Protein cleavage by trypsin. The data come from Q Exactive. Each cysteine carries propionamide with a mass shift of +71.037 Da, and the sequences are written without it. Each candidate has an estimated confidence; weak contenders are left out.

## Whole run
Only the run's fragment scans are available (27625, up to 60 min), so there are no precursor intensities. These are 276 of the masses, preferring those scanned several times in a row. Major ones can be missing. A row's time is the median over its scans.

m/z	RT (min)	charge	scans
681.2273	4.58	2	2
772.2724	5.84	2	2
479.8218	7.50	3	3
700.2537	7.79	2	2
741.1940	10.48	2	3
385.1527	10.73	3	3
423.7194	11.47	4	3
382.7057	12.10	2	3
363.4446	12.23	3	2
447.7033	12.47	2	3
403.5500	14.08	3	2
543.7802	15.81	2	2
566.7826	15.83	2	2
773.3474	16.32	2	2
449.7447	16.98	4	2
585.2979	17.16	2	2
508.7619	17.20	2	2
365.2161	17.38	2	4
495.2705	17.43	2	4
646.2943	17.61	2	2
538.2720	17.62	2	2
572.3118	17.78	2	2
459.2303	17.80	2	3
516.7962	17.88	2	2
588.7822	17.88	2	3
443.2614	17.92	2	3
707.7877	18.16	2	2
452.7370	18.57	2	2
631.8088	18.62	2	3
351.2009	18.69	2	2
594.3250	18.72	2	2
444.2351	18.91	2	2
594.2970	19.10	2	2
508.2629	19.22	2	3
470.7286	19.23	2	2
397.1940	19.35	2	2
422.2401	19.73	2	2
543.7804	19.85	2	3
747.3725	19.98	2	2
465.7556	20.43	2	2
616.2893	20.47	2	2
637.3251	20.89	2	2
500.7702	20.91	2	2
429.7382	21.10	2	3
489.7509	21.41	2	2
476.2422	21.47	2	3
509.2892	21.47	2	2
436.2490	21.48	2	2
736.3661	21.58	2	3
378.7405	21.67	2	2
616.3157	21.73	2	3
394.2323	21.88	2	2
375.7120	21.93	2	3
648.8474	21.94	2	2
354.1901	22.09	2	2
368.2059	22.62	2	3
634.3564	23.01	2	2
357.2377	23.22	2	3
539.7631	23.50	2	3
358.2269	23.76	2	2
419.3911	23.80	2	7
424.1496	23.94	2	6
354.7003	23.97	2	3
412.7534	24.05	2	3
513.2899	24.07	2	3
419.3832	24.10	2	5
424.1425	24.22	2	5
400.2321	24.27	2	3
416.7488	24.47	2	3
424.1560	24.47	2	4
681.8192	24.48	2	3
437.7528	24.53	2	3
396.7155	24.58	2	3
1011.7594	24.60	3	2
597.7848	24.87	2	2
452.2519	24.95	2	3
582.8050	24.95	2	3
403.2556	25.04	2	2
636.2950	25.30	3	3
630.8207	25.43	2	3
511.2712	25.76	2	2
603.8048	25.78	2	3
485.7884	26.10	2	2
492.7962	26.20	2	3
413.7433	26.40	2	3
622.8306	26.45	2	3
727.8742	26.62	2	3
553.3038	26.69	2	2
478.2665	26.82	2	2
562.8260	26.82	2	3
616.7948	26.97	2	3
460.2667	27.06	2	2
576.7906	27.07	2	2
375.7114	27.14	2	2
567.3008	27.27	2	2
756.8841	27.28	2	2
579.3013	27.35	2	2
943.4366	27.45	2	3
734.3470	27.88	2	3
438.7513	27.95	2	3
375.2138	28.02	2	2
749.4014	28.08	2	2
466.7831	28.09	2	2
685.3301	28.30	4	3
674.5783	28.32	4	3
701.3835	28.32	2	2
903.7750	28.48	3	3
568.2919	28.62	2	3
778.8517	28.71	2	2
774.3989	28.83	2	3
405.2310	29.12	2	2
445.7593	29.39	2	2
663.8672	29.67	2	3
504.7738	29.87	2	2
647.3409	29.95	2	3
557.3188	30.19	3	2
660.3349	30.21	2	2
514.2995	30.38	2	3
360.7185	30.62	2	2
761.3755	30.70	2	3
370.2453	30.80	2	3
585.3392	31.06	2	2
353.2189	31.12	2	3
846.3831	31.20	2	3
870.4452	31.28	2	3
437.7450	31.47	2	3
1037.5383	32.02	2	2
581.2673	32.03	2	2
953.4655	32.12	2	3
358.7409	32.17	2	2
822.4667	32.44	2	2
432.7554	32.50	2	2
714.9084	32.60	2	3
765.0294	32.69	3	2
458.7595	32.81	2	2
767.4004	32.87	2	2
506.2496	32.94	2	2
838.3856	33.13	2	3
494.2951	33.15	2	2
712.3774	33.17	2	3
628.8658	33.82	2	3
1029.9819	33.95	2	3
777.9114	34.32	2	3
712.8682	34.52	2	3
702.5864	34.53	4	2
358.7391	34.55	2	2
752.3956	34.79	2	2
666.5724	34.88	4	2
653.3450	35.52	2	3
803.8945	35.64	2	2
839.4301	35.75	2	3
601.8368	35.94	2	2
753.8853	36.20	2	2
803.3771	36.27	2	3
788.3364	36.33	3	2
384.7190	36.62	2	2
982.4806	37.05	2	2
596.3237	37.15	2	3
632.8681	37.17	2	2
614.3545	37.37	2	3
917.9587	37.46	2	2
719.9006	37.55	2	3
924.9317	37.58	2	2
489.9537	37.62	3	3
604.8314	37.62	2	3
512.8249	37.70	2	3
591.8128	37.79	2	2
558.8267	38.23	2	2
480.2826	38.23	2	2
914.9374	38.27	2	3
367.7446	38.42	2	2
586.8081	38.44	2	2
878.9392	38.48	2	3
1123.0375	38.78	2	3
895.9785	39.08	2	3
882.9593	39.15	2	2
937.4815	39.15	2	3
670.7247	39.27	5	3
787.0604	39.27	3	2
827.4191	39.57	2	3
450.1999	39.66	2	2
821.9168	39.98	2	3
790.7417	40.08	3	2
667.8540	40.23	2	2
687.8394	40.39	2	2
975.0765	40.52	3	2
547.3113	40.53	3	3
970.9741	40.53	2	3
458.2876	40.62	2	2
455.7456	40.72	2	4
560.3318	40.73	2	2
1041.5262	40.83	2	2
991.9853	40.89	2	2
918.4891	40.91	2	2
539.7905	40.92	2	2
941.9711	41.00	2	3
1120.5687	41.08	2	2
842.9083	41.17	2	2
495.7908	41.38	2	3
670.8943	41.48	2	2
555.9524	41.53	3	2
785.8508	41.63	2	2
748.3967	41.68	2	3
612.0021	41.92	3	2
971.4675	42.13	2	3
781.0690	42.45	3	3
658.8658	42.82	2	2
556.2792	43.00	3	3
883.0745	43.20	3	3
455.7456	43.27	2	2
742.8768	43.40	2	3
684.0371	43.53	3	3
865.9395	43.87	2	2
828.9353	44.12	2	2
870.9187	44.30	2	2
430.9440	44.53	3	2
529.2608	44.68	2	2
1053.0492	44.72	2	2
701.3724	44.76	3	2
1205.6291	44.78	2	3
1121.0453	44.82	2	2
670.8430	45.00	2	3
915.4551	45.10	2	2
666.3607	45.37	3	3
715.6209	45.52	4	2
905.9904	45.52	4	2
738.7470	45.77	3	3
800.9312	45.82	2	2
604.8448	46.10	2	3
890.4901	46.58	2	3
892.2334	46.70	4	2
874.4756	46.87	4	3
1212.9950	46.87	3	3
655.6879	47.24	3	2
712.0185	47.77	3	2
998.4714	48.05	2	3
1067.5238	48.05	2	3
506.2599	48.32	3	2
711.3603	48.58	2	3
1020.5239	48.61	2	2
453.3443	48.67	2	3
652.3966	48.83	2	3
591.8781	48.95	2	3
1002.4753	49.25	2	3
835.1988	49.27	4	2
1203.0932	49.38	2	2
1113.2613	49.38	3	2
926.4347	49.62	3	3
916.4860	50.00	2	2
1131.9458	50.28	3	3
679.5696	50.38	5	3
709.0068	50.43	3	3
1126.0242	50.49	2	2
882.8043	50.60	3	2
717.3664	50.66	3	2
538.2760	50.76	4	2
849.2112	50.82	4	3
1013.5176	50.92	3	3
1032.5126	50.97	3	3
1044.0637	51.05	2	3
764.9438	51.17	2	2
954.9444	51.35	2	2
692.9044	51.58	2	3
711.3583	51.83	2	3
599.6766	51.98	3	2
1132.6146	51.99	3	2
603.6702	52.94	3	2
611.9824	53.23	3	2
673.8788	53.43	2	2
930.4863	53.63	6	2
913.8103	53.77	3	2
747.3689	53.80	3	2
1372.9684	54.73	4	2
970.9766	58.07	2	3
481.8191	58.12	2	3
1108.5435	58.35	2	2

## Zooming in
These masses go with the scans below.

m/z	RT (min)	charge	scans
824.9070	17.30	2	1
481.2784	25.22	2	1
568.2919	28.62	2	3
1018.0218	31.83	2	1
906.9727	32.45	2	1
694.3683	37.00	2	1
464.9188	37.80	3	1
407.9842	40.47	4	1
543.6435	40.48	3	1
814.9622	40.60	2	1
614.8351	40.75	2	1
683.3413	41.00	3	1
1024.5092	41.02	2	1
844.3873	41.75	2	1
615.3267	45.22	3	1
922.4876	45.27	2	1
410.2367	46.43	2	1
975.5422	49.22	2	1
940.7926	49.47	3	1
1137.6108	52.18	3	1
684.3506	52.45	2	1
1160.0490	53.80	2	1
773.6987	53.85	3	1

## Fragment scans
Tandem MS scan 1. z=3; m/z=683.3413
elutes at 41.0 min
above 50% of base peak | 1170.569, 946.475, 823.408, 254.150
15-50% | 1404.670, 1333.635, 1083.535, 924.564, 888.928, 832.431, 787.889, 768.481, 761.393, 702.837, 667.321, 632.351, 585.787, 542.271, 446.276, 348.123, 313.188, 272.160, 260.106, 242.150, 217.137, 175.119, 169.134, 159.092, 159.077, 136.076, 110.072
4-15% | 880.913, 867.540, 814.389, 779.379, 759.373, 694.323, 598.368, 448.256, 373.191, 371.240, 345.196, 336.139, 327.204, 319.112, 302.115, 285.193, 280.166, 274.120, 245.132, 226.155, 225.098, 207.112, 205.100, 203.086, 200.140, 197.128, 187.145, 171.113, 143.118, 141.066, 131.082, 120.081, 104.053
Annotation: 175.119 = y1 +R, 446.276 = y4 +GTI, 632.351 = y5 +W, 761.393 = y6 +E, 832.431 = y7 +A, 946.475 = y8 +N, 1083.535 = y9 +H, 542.271 = y9^2, 1170.569 = y10 +S, 585.787 = y10^2, 1333.635 = y11 +Y, 667.321 = y11^2, 1404.670 = y12 +A, 702.837 = y12^2, 759.373 = y13^2 +L, 787.889 = y14^2 +G, 823.408 = y15^2 +A, 888.928 = y16^2 +M, 159.077 = b2 +GT, 272.160 = b3 +L, 880.913 = b17^2, 371.240 = y3-H2O, 694.323 = y12-NH3^2, 779.379 = y14-NH3^2, 141.066 = b2-H2O, 254.150 = b3-H2O, 131.082 = a2, 143.118 = internal GL-CO, 171.113 = internal GL, 203.086 = internal MA, 217.137 = internal LM-CO, 225.098 = internal SH, 242.150 = internal AGL, 245.132 = internal LM, 260.106 = internal MAG, 313.188 = internal AGLA, 373.191 = internal LMAG, 104.053 = imm. M, 110.072 = imm. H, 136.076 = imm. Y, 159.092 = imm. W
Top candidate: GTLMAGLAYSHNAEWGTIR, possible; alternatively GTLMAGLAYSHNAEWGTLR, possible
Mass alone cannot separate the I and L versions.

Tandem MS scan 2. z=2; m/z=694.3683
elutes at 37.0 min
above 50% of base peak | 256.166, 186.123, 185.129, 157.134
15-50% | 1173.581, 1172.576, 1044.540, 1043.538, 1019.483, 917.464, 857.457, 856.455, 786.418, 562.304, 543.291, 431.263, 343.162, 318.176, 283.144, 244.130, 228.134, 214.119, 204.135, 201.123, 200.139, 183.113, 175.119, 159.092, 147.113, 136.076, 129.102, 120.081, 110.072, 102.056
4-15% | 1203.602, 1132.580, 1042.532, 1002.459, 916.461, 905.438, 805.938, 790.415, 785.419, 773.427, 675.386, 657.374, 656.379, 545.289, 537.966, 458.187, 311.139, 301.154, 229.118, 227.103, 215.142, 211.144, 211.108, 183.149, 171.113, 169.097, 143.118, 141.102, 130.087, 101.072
Annotation: 147.113 = y1 +K, 204.135 = y2 +G, 318.176 = y3 +N, 431.263 = y4 +L, 562.304 = y5 +M, 675.386 = y6 +I, 790.415 = y7 +D, 905.438 = y8 +D, 1019.483 = y9 +N, 1132.580 = y10 +L, 1203.602 = y11 +A, 185.129 = b2 +LA, 256.166 = b3 +A, 129.102 = y1-H2O, 130.087 = y1-NH3, 186.123 = y2-H2O, 301.154 = y3-NH3, 1002.459 = y9-NH3, 157.134 = a2, 458.187 = internal LNDD
Top candidate: LAALNDDIMLNGK, confident
Looks chimeric with: NVEWAELPEAAR (2+), giving 175.119 = y1, 214.119 = b2, 343.162 = b3, 543.291 = y5, 785.419 = y7, 856.455 = y8, 1042.532 = y9

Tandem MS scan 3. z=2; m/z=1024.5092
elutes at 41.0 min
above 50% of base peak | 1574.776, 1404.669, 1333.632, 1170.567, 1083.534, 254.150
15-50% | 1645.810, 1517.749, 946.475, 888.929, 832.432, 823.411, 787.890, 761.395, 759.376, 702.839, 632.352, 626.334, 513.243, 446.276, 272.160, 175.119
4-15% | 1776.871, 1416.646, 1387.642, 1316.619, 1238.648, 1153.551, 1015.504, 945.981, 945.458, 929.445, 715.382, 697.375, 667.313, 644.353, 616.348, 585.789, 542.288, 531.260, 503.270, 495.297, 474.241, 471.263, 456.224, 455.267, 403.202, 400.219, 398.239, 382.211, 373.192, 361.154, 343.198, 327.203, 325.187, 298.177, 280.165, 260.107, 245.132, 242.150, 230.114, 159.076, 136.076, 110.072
Annotation: 175.119 = y1 +R, 446.276 = y4 +GTI, 632.352 = y5 +W, 761.395 = y6 +E, 832.432 = y7 +A, 946.475 = y8 +N, 1083.534 = y9 +H, 1170.567 = y10 +S, 585.789 = y10^2, 1333.632 = y11 +Y, 667.313 = y11^2, 1404.669 = y12 +A, 702.839 = y12^2, 1517.749 = y13 +L, 759.376 = y13^2, 1574.776 = y14 +G, 787.890 = y14^2, 1645.810 = y15 +A, 823.411 = y15^2, 888.929 = y16^2 +M, 159.076 = b2 +GT, 272.160 = b3 +L, 403.202 = b4 +M, 474.241 = b5 +A, 531.260 = b6 +G, 715.382 = b8 +LA, 929.445 = y8-NH3, 1153.551 = y10-NH3, 1387.642 = y12-NH3, 254.150 = b3-H2O, 456.224 = b5-H2O, 626.334 = b7-H2O, 697.375 = b8-H2O, 1015.504 = p-H2O^2, 242.150 = internal AGL, 245.132 = internal LM, 260.107 = internal MAG, 373.192 = internal LMAG, 110.072 = imm. H, 136.076 = imm. Y
Top candidate: GTLMAGLAYSHNAEWGTIR, possible; alternatively GTLMAGLAYSHNAEWGTLR, possible
Mass alone cannot separate the I and L versions.

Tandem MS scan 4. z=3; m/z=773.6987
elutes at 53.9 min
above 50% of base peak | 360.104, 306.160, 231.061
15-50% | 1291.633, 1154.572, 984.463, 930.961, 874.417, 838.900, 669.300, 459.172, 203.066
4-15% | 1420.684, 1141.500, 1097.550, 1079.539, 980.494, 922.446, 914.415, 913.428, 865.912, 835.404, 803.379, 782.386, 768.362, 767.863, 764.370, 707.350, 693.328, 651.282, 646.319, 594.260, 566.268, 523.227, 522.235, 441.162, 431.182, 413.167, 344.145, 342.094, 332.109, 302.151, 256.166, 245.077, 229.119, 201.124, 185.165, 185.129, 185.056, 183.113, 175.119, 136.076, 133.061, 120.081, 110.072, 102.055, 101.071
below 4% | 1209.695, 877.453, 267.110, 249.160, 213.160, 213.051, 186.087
Annotation: 175.119 = y1 +R, 306.160 = y2 +M, 522.235 = y4 +TD, 669.300 = y5 +F, 782.386 = y6 +I, 913.428 = y7 +M, 984.463 = y8 +A, 1097.550 = y9 +I, 1154.572 = y10 +G, 1291.633 = y11 +H, 646.319 = y11^2, 1420.684 = y12 +E, 767.863 = y13^2 +N, 803.379 = y14^2 +A, 838.900 = y15^2 +A, 874.417 = y16^2 +A, 930.961 = y17^2 +I, 980.494 = y18^2 +V, 231.061 = b2 +DD, 360.104 = b3 +E, 459.172 = b4 +V, 764.370 = y6-H2O, 1079.539 = y9-H2O, 865.912 = y16-NH3^2, 922.446 = y17-NH3^2, 213.051 = b2-H2O, 342.094 = b3-H2O, 441.162 = b4-H2O, 203.066 = a2, 332.109 = a3, 185.129 = internal IA, 185.165 = internal VI-CO, 186.087 = internal AN, 201.124 = internal EV-CO, 213.160 = internal VI, 229.119 = internal EV, 245.077 = internal DE, 256.166 = internal IAA, 267.110 = internal EH, 344.145 = internal DEV, 102.055 = imm. E, 110.072 = imm. H, 120.081 = imm. F, 768.362 = y13^2+i
Top candidate: DDEVIAAANEHGIAMIFTDMR, confident

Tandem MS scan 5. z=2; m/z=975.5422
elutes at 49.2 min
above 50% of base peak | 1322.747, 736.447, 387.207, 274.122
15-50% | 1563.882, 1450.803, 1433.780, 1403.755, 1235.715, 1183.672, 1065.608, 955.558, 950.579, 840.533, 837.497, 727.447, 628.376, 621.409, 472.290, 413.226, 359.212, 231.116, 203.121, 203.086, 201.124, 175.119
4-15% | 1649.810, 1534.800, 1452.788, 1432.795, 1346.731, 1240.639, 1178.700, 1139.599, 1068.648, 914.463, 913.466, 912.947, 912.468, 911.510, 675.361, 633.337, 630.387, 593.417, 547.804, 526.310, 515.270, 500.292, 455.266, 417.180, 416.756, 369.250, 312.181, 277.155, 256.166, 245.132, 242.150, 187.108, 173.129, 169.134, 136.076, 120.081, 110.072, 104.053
Annotation: 175.119 = y1 +R, 312.181 = y2 +H, 413.226 = y3 +T, 526.310 = y4 +I, 736.447 = y6 +PI, 837.497 = y7 +T, 950.579 = y8 +L, 1065.608 = y9 +D, 1178.700 = y10 +L, 1235.715 = y11 +G, 1322.747 = y12 +S, 1450.803 = y13 +Q, 1563.882 = y14 +I, 203.086 = b2 +MA, 274.122 = b3 +A, 387.207 = b4 +L, 500.292 = b5 +I, 1432.795 = y13-H2O, 1433.780 = y13-NH3, 359.212 = a4, 242.150 = internal IQ, 256.166 = internal AAL, 369.250 = internal AALI, 104.053 = imm. M, 110.072 = imm. H
Top candidate: MAALIQSGLDLTPIITHR, probable

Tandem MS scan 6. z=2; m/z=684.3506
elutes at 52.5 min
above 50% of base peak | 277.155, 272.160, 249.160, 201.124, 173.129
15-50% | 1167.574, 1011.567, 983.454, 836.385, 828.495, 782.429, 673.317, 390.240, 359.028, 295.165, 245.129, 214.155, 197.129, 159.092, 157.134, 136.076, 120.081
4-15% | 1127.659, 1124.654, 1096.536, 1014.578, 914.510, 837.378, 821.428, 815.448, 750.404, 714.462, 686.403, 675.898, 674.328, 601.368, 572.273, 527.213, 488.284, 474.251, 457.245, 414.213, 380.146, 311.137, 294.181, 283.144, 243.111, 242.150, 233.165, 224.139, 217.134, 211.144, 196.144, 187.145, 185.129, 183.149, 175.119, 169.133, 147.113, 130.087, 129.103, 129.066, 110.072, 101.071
Annotation: 147.113 = y1 +K, 294.181 = y2 +F, 457.245 = y3 +Y, 572.273 = y4 +D, 673.317 = y5 +T, 836.385 = y6 +Y, 983.454 = y7 +F, 1096.536 = y8 +L, 1167.574 = y9 +A, 201.124 = b2 +SL, 272.160 = b3 +A, 129.103 = y1-H2O, 130.087 = y1-NH3, 277.155 = y2-NH3, 173.129 = a2, 157.134 = internal LA-CO, 185.129 = internal LA, 283.144 = internal FY-CO, 311.137 = internal FY, 380.146 = internal YTD, 527.213 = internal FYTD, 120.081 = imm. F, 136.076 = imm. Y
Top candidate: SLALFYTDYFK, confident

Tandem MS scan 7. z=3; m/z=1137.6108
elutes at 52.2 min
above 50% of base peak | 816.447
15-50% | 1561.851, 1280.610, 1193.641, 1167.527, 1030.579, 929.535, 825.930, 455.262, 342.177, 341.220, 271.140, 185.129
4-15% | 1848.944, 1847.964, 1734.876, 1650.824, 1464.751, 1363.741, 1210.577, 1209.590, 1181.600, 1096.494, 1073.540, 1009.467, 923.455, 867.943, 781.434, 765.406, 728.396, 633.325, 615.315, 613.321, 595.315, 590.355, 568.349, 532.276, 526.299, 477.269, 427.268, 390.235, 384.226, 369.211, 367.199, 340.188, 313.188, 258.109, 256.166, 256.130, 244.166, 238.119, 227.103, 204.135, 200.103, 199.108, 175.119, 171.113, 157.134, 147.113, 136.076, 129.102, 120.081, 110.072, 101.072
Annotation: 147.113 = y1 +K, 204.135 = y2 +G, 390.235 = y4 +SV, 477.269 = y5 +S, 590.355 = y6 +I, 816.447 = y8 +PE, 929.535 = y9 +I, 1030.579 = y10 +T, 1193.641 = y11 +Y, 1363.741 = y13 +GI, 1561.851 = y15 +PT, 781.434 = y15^2, 185.129 = b2 +IA, 256.166 = b3 +A, 384.226 = b4 +Q, 455.262 = b5 +A, 568.349 = b6 +I, 1734.876 = b18, 867.943 = b18^2, 1847.964 = b19 +I, 129.102 = y1-H2O, 367.199 = b4-NH3, 1181.600 = b24-NH3^2, 157.134 = a2, 427.268 = a5, 171.113 = internal GI, 199.108 = internal PT, 200.103 = internal AQ, 227.103 = internal PE, 238.119 = internal PTG-H2O, 256.130 = internal PTG, 258.109 = internal GEA, 271.140 = internal AAQ, 313.188 = internal QAI, 340.188 = internal IPE, 342.177 = internal AAQA, 532.276 = internal PTGIY, 613.321 = internal PEISSV, 633.325 = internal PTGIYT, 101.072 = imm. Q, 110.072 = imm. H, 136.076 = imm. Y
Top candidate: IAAQAIASGEASGHLIEDIPTGIYTIPEISSVGK with an M+2 precursor, confident

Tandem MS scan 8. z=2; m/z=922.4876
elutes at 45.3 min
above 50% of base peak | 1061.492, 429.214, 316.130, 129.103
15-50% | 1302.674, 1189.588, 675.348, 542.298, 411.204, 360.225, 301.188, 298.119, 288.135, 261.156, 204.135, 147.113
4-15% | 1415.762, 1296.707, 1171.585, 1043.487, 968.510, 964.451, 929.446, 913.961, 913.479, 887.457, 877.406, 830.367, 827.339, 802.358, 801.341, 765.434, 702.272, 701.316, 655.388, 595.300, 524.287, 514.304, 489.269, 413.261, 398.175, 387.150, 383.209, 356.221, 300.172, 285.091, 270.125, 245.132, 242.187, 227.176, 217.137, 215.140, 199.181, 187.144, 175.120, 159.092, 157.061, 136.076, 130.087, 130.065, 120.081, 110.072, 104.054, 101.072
Annotation: 147.113 = y1 +K, 204.135 = y2 +G, 261.156 = y3 +G, 360.225 = y4 +V, 489.269 = y5 +E, 675.348 = y6 +W, 877.406 = y8 +SD, 1061.492 = y10 +PS, 1189.588 = y11 +K, 595.300 = y11^2, 1302.674 = y12 +I, 1415.762 = y13 +L, 316.130 = b2 +EW, 429.214 = b3 +L, 542.298 = b4 +L, 655.388 = b5 +I, 129.103 = y1-H2O, 130.087 = y1-NH3, 1043.487 = y10-H2O, 1171.585 = y11-H2O, 298.119 = b2-H2O, 411.204 = b3-H2O, 524.287 = b4-H2O, 288.135 = a2, 514.304 = a4, 913.479 = p-H2O^2, 199.181 = internal LL-CO, 227.176 = internal LL, 242.187 = internal IK, 300.172 = internal WL, 387.150 = internal PSSD, 702.272 = internal PSSDWE, 159.092 = imm. W
Top candidate: EWLLIKPSSDWEVGGK, confident

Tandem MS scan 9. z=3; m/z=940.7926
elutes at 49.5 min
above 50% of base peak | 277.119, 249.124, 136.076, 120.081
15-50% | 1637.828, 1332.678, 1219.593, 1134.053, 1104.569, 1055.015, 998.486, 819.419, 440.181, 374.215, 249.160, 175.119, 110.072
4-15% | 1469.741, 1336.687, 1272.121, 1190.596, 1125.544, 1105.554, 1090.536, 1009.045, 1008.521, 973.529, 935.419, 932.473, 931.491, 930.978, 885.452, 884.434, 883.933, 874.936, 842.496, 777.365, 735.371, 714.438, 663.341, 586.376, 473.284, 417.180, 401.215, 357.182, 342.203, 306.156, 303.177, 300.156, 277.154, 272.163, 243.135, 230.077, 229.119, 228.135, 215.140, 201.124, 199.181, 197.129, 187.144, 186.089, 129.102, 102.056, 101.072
Annotation: 175.119 = y1 +R, 303.177 = y2 +Q, 374.215 = y3 +A, 473.284 = y4 +V, 586.376 = y5 +L, 842.496 = y7 +QQ, 973.529 = y8 +M, 1104.569 = y9 +M, 1219.593 = y10 +D, 1332.678 = y11 +I, 1469.741 = y12 +H, 735.371 = y12^2, 1637.828 = y14 +PA, 819.419 = y14^2, 883.933 = y15^2 +E, 998.486 = y17^2 +ND, 1055.015 = y18^2 +L, 1090.536 = y19^2 +A, 1134.053 = y20^2 +S, 1190.596 = y21^2 +I, 1272.121 = y22^2 +Y, 277.119 = b2 +FE, 440.181 = b3 +Y, 874.936 = y15-H2O^2, 1125.544 = y20-NH3^2, 249.124 = a2, 201.124 = internal IS, 228.135 = internal LN, 229.119 = internal ID, 230.077 = internal ND, 249.160 = internal YI-CO, 272.163 = internal ISA, 277.154 = internal YI, 306.156 = internal PAH, 101.072 = imm. Q, 102.056 = imm. E, 110.072 = imm. H, 120.081 = imm. F, 136.076 = imm. Y, 884.434 = y15^2+i
Top candidate: FEYISALNDEPAHIDMMQQLVAQR with an M+1 precursor, confident

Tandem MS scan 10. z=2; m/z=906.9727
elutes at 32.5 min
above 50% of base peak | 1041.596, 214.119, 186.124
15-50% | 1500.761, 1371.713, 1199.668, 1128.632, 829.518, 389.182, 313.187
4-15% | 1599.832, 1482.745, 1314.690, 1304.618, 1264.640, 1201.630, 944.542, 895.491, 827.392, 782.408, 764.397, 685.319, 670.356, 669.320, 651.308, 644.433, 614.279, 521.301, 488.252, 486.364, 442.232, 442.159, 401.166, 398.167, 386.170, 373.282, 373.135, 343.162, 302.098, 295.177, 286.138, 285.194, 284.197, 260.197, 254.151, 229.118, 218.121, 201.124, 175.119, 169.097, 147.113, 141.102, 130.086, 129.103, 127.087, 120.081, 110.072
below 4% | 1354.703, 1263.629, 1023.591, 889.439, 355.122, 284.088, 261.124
Annotation: 147.113 = y1 +K, 260.197 = y2 +I, 373.282 = y3 +L, 486.364 = y4 +L, 644.433 = y6 +GT, 829.518 = y8 +GQ, 944.542 = y9 +D, 1041.596 = y10 +P, 521.301 = y10^2, 1128.632 = y11 +S, 1199.668 = y12 +A, 1314.690 = y13 +D, 1371.713 = y14 +G, 1500.761 = y15 +E, 1599.832 = y16 +V, 214.119 = b2 +NV, 313.187 = b3 +V, 442.232 = b4 +E, 614.279 = b6 +GD, 685.319 = b7 +A, 129.103 = y1-H2O, 130.086 = y1-NH3, 1023.591 = y10-H2O, 1482.745 = y15-H2O, 295.177 = b3-H2O, 186.124 = a2, 285.194 = a3, 201.124 = internal VE-CO, 229.118 = internal VE, 284.088 = internal EGD-H2O, 286.138 = internal VEG, 302.098 = internal EGD, 373.135 = internal EGDA, 398.167 = internal PDGQ, 401.166 = internal VEGD
Top candidate: NVVEGDASPDGQGTLLIK, confident

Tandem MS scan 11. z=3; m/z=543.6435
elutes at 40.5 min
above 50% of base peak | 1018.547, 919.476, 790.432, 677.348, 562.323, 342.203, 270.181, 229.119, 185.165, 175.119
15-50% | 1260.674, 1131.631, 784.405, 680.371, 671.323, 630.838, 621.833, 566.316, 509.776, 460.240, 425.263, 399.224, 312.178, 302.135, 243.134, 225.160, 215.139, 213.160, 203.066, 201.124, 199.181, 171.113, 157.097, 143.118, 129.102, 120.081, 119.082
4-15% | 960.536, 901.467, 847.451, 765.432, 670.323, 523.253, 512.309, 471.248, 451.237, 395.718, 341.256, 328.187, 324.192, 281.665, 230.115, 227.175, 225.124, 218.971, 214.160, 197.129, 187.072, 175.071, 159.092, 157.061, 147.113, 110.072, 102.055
Annotation: 175.119 = y1 +R, 312.178 = y2 +H, 425.263 = y3 +I, 562.323 = y4 +H, 281.665 = y4^2, 677.348 = y5 +D, 790.432 = y6 +I, 395.718 = y6^2, 919.476 = y7 +E, 460.240 = y7^2, 1018.547 = y8 +V, 509.776 = y8^2, 1131.631 = y9 +L, 566.316 = y9^2, 1260.674 = y10 +E, 630.838 = y10^2, 680.371 = y11^2 +V, 765.432 = y13^2 +GL, 157.097 = b2 +VG, 270.181 = b3 +L, 901.467 = y7-H2O, 451.237 = y7-H2O^2, 621.833 = y10-H2O^2, 129.102 = a2, 143.118 = internal GL-CO, 171.113 = internal GL, 185.165 = internal LV-CO, 201.124 = internal VE-CO, 213.160 = internal LV, 215.139 = internal EL-CO, 225.124 = internal EL-H2O, 229.119 = internal VE, 243.134 = internal EL, 324.192 = internal LVE-H2O, 342.203 = internal LVE, 399.224 = internal GLVE, 471.248 = internal ELVE, 102.055 = imm. E, 110.072 = imm. H
Top candidate: VGLVELVEIDHIHR, confident

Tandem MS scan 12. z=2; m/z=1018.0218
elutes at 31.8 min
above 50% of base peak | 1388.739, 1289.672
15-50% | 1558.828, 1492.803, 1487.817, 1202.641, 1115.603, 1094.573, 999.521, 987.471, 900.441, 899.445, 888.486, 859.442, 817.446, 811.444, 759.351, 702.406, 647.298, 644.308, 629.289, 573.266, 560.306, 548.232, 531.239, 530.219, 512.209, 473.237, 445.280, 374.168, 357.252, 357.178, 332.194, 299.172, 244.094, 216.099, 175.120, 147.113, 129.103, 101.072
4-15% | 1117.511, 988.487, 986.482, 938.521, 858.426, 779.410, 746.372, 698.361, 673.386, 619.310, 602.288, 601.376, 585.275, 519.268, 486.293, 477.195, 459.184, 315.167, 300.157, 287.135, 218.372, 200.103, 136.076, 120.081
Annotation: 147.113 = y1 +K, 332.194 = y3 +NA, 445.280 = y4 +I, 560.306 = y5 +D, 673.386 = y6 +I, 817.446 = y8 +GS, 888.486 = y9 +A, 1115.603 = y11 +VQ, 1202.641 = y12 +S, 1289.672 = y13 +S, 1388.739 = y14 +V, 1487.817 = y15 +V, 1558.828 = y16 +A, 477.195 = b5, 548.232 = b6 +A, 647.298 = b7 +V, 746.372 = b8 +V, 129.103 = y1-H2O, 315.167 = y3-NH3, 999.521 = y10-NH3, 244.094 = b3-H2O, 459.184 = b5-H2O, 530.219 = b6-H2O, 629.289 = b7-H2O, 619.310 = a7, 200.103 = internal QA, 216.099 = internal SQ, 287.135 = internal SQA, 299.172 = internal QAV, 374.168 = internal SSQA, 101.072 = imm. Q
Top candidate: SSSSQAVVSSVQAGSIDINAK, confident

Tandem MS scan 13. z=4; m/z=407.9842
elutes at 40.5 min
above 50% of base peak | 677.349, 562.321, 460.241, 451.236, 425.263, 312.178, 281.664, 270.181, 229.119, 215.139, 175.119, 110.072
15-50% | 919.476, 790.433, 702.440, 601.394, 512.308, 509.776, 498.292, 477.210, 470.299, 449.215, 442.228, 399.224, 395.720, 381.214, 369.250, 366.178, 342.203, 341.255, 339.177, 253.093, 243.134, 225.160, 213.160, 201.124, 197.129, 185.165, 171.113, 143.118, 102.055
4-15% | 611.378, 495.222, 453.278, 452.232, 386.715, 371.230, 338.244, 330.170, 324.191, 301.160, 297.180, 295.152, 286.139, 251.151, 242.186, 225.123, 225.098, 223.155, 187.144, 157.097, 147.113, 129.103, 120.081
Same neutral mass as scan 11, at another charge and at about the same time. Shared peaks include that scan's y4, y4^2, y5, y6, y6^2, y7, y7^2 and y8^2.
Annotation: 175.119 = y1 +R, 312.178 = y2 +H, 425.263 = y3 +I, 562.321 = y4 +H, 281.664 = y4^2, 677.349 = y5 +D, 339.177 = y5^2, 790.433 = y6 +I, 395.720 = y6^2, 919.476 = y7 +E, 460.241 = y7^2, 509.776 = y8^2 +V, 157.097 = b2 +VG, 270.181 = b3 +L, 369.250 = b4 +V, 498.292 = b5 +E, 611.378 = b6 +L, 295.152 = y2-NH3, 330.170 = y5-H2O^2, 386.715 = y6-H2O^2, 451.236 = y7-H2O^2, 129.103 = a2, 242.186 = a3, 341.255 = a4, 470.299 = a5, 143.118 = internal GL-CO, 171.113 = internal GL, 185.165 = internal LV-CO, 201.124 = internal VE-CO, 213.160 = internal LV, 215.139 = internal EL-CO, 223.155 = internal HI-CO, 225.098 = internal DH-CO, 225.123 = internal EL-H2O, 229.119 = internal VE, 243.134 = internal EL, 251.151 = internal HI, 253.093 = internal DH, 324.191 = internal LVE-H2O, 342.203 = internal LVE, 366.178 = internal IDH, 399.224 = internal GLVE, 495.222 = internal EIDH, 102.055 = imm. E, 110.072 = imm. H
Top candidate: VGLVELVEIDHIHR, confident

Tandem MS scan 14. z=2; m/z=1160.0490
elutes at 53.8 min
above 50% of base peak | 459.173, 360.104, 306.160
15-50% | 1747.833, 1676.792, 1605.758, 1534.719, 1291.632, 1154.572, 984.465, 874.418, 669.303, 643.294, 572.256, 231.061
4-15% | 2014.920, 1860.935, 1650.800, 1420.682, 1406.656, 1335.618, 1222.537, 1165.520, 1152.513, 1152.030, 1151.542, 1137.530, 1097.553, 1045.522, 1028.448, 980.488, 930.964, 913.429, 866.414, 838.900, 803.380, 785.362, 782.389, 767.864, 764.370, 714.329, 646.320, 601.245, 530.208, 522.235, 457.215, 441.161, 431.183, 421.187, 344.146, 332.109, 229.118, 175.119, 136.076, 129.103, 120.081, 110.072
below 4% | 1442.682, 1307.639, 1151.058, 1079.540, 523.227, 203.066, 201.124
The same neutral mass as scan 4, in a different charge state and at about the same time. Shared peaks include that scan's y11^2, y12, y13^2, y14^2, y15^2, y16^2, y17^2 and y18^2.
Annotation: 175.119 = y1 +R, 306.160 = y2 +M, 421.187 = y3 +D, 522.235 = y4 +T, 669.303 = y5 +F, 782.389 = y6 +I, 913.429 = y7 +M, 984.465 = y8 +A, 1097.553 = y9 +I, 1154.572 = y10 +G, 1291.632 = y11 +H, 646.320 = y11^2, 1420.682 = y12 +E, 1534.719 = y13 +N, 767.864 = y13^2, 1605.758 = y14 +A, 803.380 = y14^2, 1676.792 = y15 +A, 838.900 = y15^2, 1747.833 = y16 +A, 874.418 = y16^2, 930.964 = y17^2 +I, 980.488 = y18^2 +V, 231.061 = b2 +DD, 360.104 = b3 +E, 459.173 = b4 +V, 572.256 = b5 +I, 643.294 = b6 +A, 714.329 = b7 +A, 785.362 = b8 +A, 1028.448 = b10 +NE, 1165.520 = b11 +H, 1222.537 = b12 +G, 1335.618 = b13 +I, 1406.656 = b14 +A, 764.370 = y6-H2O, 1079.540 = y9-H2O, 441.161 = b4-H2O, 203.066 = a2, 332.109 = a3, 201.124 = internal EV-CO, 229.118 = internal EV, 344.146 = internal DEV, 110.072 = imm. H, 120.081 = imm. F
Top candidate: DDEVIAAANEHGIAMIFTDMR, confident

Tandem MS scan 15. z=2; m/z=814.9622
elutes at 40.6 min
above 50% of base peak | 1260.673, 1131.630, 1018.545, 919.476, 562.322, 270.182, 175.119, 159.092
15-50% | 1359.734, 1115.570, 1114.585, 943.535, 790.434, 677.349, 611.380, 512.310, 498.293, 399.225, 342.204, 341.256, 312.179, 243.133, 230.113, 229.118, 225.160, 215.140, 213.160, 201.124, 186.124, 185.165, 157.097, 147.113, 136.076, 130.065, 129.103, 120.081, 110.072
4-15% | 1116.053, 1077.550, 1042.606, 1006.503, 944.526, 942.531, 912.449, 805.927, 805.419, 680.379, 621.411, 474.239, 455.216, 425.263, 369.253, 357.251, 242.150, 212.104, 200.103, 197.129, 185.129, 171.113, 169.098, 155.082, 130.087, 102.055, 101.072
The same neutral mass as scan 11, at another charge and at about the same time. The peaks in common include scan 11's y4, y5, y6, y7, y8, y9, y10 and y11^2.
Annotation: 175.119 = y1 +R, 312.179 = y2 +H, 425.263 = y3 +I, 562.322 = y4 +H, 677.349 = y5 +D, 790.434 = y6 +I, 919.476 = y7 +E, 1018.545 = y8 +V, 1131.630 = y9 +L, 1260.673 = y10 +E, 1359.734 = y11 +V, 680.379 = y11^2, 157.097 = b2 +VG, 270.182 = b3 +L, 369.253 = b4 +V, 498.293 = b5 +E, 611.380 = b6 +L, 129.103 = a2, 341.256 = a4, 171.113 = internal GL, 185.165 = internal LV-CO, 201.124 = internal VE-CO, 213.160 = internal LV, 215.140 = internal EL-CO, 229.118 = internal VE, 243.133 = internal EL, 342.204 = internal LVE, 399.225 = internal GLVE, 102.055 = imm. E, 110.072 = imm. H
Top candidate: VGLVELVEIDHIHR, confident

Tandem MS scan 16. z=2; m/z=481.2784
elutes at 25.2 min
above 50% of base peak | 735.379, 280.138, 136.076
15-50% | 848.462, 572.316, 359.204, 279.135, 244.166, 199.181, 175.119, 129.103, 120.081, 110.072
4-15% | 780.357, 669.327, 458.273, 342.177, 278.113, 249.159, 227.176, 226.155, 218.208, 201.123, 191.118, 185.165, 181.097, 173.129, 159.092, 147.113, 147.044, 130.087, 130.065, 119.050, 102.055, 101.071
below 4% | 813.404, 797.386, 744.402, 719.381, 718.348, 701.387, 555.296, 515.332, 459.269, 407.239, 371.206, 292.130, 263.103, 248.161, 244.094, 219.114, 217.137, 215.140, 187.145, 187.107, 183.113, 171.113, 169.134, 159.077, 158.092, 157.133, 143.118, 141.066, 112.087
Annotation: 175.119 = y1 +R, 359.204 = y3 +PS, 458.273 = y4 +V, 572.316 = y5 +N, 735.379 = y6 +Y, 848.462 = y7 +L, 227.176 = b2 +IL, 158.092 = y1-NH3, 342.177 = y3-NH3, 718.348 = y6-NH3, 199.181 = a2, 278.113 = internal YN, 112.087 = imm. R-NH3, 136.076 = imm. Y
Top candidate: ILYNVPSR, confident

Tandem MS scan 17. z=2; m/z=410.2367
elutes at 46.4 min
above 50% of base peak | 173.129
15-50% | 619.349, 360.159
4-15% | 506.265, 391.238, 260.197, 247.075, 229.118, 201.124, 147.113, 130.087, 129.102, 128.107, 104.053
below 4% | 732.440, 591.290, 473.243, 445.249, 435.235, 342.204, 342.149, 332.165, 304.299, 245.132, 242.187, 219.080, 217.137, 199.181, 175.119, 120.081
Annotation: 147.113 = y1 +K, 260.197 = y2 +L, 391.238 = y3 +M, 506.265 = y4 +D, 619.349 = y5 +L, 732.440 = y6 +L, 201.124 = b2 +SL, 129.102 = y1-H2O, 130.087 = y1-NH3, 242.187 = y2-H2O, 173.129 = a2, 217.137 = internal ML-CO, 219.080 = internal DM-CO, 229.118 = internal LD, 245.132 = internal ML, 247.075 = internal DM, 342.204 = internal LLD, 360.159 = internal LDM, 473.243 = internal LLDM, 104.053 = imm. M
Top candidate: SLLDMLK, confident

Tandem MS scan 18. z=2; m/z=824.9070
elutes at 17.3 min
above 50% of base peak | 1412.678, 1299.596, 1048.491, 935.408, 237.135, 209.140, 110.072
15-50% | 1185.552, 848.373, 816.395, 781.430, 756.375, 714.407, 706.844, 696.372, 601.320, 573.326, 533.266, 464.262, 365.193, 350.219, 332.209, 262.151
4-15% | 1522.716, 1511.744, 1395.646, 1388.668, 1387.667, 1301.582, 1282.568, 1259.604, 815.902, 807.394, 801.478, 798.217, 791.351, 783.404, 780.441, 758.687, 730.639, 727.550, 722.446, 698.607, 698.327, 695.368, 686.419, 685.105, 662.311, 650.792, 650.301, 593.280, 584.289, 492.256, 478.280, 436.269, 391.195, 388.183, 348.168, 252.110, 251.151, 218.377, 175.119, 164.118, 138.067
Annotation: 175.119 = y1 +R, 262.151 = y2 +S, 391.195 = y3 +E, 533.266 = y5 +AA, 662.311 = y6 +E, 791.351 = y7 +E, 848.373 = y8 +G, 935.408 = y9 +S, 1048.491 = y10 +L, 1185.552 = y11 +H, 593.280 = y11^2, 1299.596 = y12 +N, 650.301 = y12^2, 1412.678 = y13 +I, 706.844 = y13^2, 1511.744 = y14 +V, 756.375 = y14^2, 237.135 = b2 +HV, 350.219 = b3 +I, 464.262 = b4 +N, 601.320 = b5 +H, 714.407 = b6 +L, 1387.667 = b13, 1282.568 = y12-NH3, 1395.646 = y13-NH3, 698.327 = y13-NH3^2, 332.209 = b3-H2O, 584.289 = b5-NH3, 209.140 = a2, 436.269 = a4, 573.326 = a5, 815.902 = p-H2O^2, 816.395 = p-NH3^2, 251.151 = internal HL, 252.110 = internal NH, 365.193 = internal INH, 478.280 = internal INHL, 110.072 = imm. H, 1388.668 = b13+i
Top candidate: HVINHLSGEEAAESR, confident

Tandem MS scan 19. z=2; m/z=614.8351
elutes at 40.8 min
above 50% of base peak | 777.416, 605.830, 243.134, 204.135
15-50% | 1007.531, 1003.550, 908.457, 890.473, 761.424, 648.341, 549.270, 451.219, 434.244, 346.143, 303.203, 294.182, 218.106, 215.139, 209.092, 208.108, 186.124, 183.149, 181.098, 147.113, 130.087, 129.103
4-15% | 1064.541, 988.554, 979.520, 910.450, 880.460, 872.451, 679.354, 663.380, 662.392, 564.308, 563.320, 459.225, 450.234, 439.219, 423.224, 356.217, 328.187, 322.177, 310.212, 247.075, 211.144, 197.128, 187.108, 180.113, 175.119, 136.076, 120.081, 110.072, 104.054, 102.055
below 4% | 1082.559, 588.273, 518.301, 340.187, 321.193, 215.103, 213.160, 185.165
Annotation: 147.113 = y1 +K, 204.135 = y2 +G, 303.203 = y3 +V, 434.244 = y4 +M, 549.270 = y5 +D, 648.341 = y6 +V, 761.424 = y7 +L, 890.473 = y8 +E, 1003.550 = y9 +L, 1082.559 = b10, 129.103 = y1-H2O, 130.087 = y1-NH3, 186.124 = y2-H2O, 187.108 = y2-NH3, 872.451 = y8-H2O, 208.108 = b2-H2O, 209.092 = b2-NH3, 321.193 = b3-H2O, 322.177 = b3-NH3, 450.234 = b4-H2O, 451.219 = b4-NH3, 563.320 = b5-H2O, 564.308 = b5-NH3, 662.392 = b6-H2O, 777.416 = b7-H2O, 908.457 = b8-H2O, 1007.531 = b9-H2O, 1064.541 = b10-H2O, 605.830 = p-H2O^2, 183.149 = internal PL-CO, 185.165 = internal LV-CO, 211.144 = internal PL, 213.160 = internal LV, 215.103 = internal VD, 215.139 = internal LE-CO, 243.134 = internal LE, 247.075 = internal DM, 328.187 = internal LVD, 340.187 = internal PLE, 346.143 = internal VDM, 356.217 = internal LEL, 459.225 = internal LVDM, 102.055 = imm. E, 104.054 = imm. M
Top candidate: QPLELVDMVGK, confident

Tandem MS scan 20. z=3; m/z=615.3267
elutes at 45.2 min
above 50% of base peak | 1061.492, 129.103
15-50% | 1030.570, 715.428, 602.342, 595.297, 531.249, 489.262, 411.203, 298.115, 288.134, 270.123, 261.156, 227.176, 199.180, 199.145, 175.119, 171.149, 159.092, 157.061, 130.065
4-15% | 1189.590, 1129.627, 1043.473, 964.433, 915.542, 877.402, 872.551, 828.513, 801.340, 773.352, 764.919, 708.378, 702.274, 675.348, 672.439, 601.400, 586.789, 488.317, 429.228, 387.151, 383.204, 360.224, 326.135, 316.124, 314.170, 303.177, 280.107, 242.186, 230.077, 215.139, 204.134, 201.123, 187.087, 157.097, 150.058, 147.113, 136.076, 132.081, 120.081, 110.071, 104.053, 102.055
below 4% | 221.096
The same neutral mass as scan 8, at another charge and at about the same time. Recurring here: scan 8's y3, y4, y5, y6, y8, y10, y11 and y11^2.
Annotation: 147.113 = y1 +K, 204.134 = y2 +G, 261.156 = y3 +G, 360.224 = y4 +V, 489.262 = y5 +E, 675.348 = y6 +W, 877.402 = y8 +SD, 964.433 = y9 +S, 1061.492 = y10 +P, 531.249 = y10^2, 1189.590 = y11 +K, 595.297 = y11^2, 708.378 = y13^2 +LI, 764.919 = y14^2 +L, 316.124 = b2 +EW, 129.103 = y1-H2O, 773.352 = y7-NH3, 1043.473 = y10-H2O, 586.789 = y11-NH3^2, 298.115 = b2-H2O, 411.203 = b3-H2O, 102.055 = a1, 288.134 = a2, 387.151 = internal PSSD, 702.274 = internal PSSDWE, 159.092 = imm. W
Top candidate: EWLLIKPSSDWEVGGK, confident
Looks chimeric with: VVDSLLIWQR (2+), giving 175.119 = y1, 199.145 = b2, 303.177 = y2, 314.170 = b3, 602.342 = y4, 715.428 = y5, 828.513 = y6, 915.542 = y7, 1030.570 = y8

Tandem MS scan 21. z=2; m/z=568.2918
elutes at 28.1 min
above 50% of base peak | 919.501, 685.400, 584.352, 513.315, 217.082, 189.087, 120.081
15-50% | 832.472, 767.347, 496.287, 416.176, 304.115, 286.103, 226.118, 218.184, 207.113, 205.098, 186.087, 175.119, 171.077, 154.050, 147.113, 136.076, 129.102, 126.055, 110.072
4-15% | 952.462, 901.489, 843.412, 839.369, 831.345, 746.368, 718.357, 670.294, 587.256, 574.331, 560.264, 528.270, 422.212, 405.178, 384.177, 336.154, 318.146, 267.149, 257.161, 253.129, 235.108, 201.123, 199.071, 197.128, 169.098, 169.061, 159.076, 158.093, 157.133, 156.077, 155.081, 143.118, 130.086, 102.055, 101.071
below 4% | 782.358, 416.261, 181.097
Annotation: 175.119 = y1 +R, 416.261 = y3 +QL, 513.315 = y4 +P, 584.352 = y5 +A, 685.400 = y6 +T, 832.472 = y7 +F, 919.501 = y8 +S, 217.082 = b2 +SE, 304.115 = b3 +S, 158.093 = y1-NH3, 496.287 = y4-NH3, 901.489 = y8-H2O, 199.071 = b2-H2O, 286.103 = b3-H2O, 831.345 = b8-NH3, 189.087 = a2, 169.098 = internal AP, 207.113 = internal SF-CO, 226.118 = internal PQ, 235.108 = internal SF, 318.146 = internal SFT-H2O, 336.154 = internal SFT, 101.071 = imm. Q, 102.055 = imm. E, 120.081 = imm. F
Top candidate: SESFTAPQLR, confident

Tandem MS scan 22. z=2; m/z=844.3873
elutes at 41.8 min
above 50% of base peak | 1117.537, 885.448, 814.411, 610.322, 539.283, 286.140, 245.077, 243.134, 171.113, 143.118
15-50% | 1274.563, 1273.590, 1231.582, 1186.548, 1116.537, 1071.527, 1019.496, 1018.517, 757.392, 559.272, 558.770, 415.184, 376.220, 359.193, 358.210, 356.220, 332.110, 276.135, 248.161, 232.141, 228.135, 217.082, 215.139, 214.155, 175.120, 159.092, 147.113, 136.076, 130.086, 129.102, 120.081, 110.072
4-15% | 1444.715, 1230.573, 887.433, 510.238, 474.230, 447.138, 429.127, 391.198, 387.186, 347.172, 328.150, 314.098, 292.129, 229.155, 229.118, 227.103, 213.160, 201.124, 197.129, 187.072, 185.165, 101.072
Annotation: 147.113 = y1 +K, 248.161 = y2 +T, 376.220 = y3 +Q, 539.283 = y4 +Y, 610.322 = y5 +A, 757.392 = y6 +F, 814.411 = y7 +G, 885.448 = y8 +A, 1071.527 = y9 +W, 1186.548 = y10 +D, 1273.590 = y11 +S, 171.113 = b2 +GL, 286.140 = b3 +D, 415.184 = b4 +E, 129.102 = y1-H2O, 130.086 = y1-NH3, 358.210 = y3-H2O, 359.193 = y3-NH3, 143.118 = a2, 387.186 = a4, 201.124 = internal LD-CO, 217.082 = internal ES, 229.118 = internal LD, 245.077 = internal DE, 276.135 = internal AGF, 292.129 = internal YQ, 314.098 = internal DES-H2O, 332.110 = internal DES, 347.172 = internal AGFA, 447.138 = internal DESD, 510.238 = internal FAYQ, 101.072 = imm. Q, 120.081 = imm. F, 136.076 = imm. Y, 159.092 = imm. W
Top candidate: GLDESDWAGFAYQTK, confident

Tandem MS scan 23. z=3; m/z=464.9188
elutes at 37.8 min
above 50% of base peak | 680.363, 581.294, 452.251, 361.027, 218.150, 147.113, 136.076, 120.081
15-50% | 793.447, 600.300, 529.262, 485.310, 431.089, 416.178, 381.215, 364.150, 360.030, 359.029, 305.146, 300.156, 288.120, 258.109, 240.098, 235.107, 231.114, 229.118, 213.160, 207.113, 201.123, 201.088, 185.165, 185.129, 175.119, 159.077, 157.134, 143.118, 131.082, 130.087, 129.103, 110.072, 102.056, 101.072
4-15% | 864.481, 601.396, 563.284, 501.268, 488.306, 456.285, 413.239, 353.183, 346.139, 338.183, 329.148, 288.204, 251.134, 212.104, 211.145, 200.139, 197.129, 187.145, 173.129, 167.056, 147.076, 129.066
Annotation: 147.113 = y1 +K, 218.150 = y2 +A, 381.215 = y3 +Y, 452.251 = y4 +A, 581.294 = y5 +E, 680.363 = y6 +V, 793.447 = y7 +L, 864.481 = y8 +A, 159.077 = b2 +SA, 288.120 = b3 +E, 416.178 = b4 +Q, 529.262 = b5 +I, 600.300 = b6 +A, 129.103 = y1-H2O, 130.087 = y1-NH3, 200.139 = y2-H2O, 201.123 = y2-NH3, 563.284 = y5-H2O, 131.082 = a2, 501.268 = a5, 157.134 = internal IA-CO, 185.129 = internal IA, 185.165 = internal LV-CO, 201.088 = internal AE, 207.113 = internal AY-CO, 213.160 = internal LV, 229.118 = internal VE, 235.107 = internal AY, 240.098 = internal EQ-H2O, 258.109 = internal EQ, 300.156 = internal VEA, 329.148 = internal AEQ, 346.139 = internal EAY-H2O, 364.150 = internal EAY, 413.239 = internal ALVE, 101.072 = imm. Q, 102.056 = imm. E, 136.076 = imm. Y
Top candidate: SAEQIALVEAYAK, confident

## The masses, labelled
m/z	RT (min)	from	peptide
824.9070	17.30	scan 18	HVINHLSGEEAAESR
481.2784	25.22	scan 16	ILYNVPSR
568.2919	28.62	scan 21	SESFTAPQLR
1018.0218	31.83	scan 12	SSSSQAVVSSVQAGSIDINAK
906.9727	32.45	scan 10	NVVEGDASPDGQGTLLIK
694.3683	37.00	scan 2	LAALNDDIMLNGK
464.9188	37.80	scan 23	SAEQIALVEAYAK
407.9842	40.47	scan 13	VGLVELVEIDHIHR
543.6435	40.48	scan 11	VGLVELVEIDHIHR
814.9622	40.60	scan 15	VGLVELVEIDHIHR
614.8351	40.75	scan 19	QPLELVDMVGK
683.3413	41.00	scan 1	GTLMAGLAYSHNAEWGTIR (I or L uncertain)
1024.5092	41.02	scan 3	GTLMAGLAYSHNAEWGTIR (I or L uncertain)
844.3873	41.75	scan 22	GLDESDWAGFAYQTK
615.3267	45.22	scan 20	EWLLIKPSSDWEVGGK
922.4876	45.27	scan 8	EWLLIKPSSDWEVGGK
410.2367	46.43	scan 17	SLLDMLK
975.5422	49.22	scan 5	MAALIQSGLDLTPIITHR
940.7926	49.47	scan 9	FEYISALNDEPAHIDMMQQLVAQR with an M+1 precursor
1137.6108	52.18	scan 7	IAAQAIASGEASGHLIEDIPTGIYTIPEISSVGK with an M+2 precursor
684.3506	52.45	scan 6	SLALFYTDYFK
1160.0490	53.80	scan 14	DDEVIAAANEHGIAMIFTDMR
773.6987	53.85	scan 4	DDEVIAAANEHGIAMIFTDMR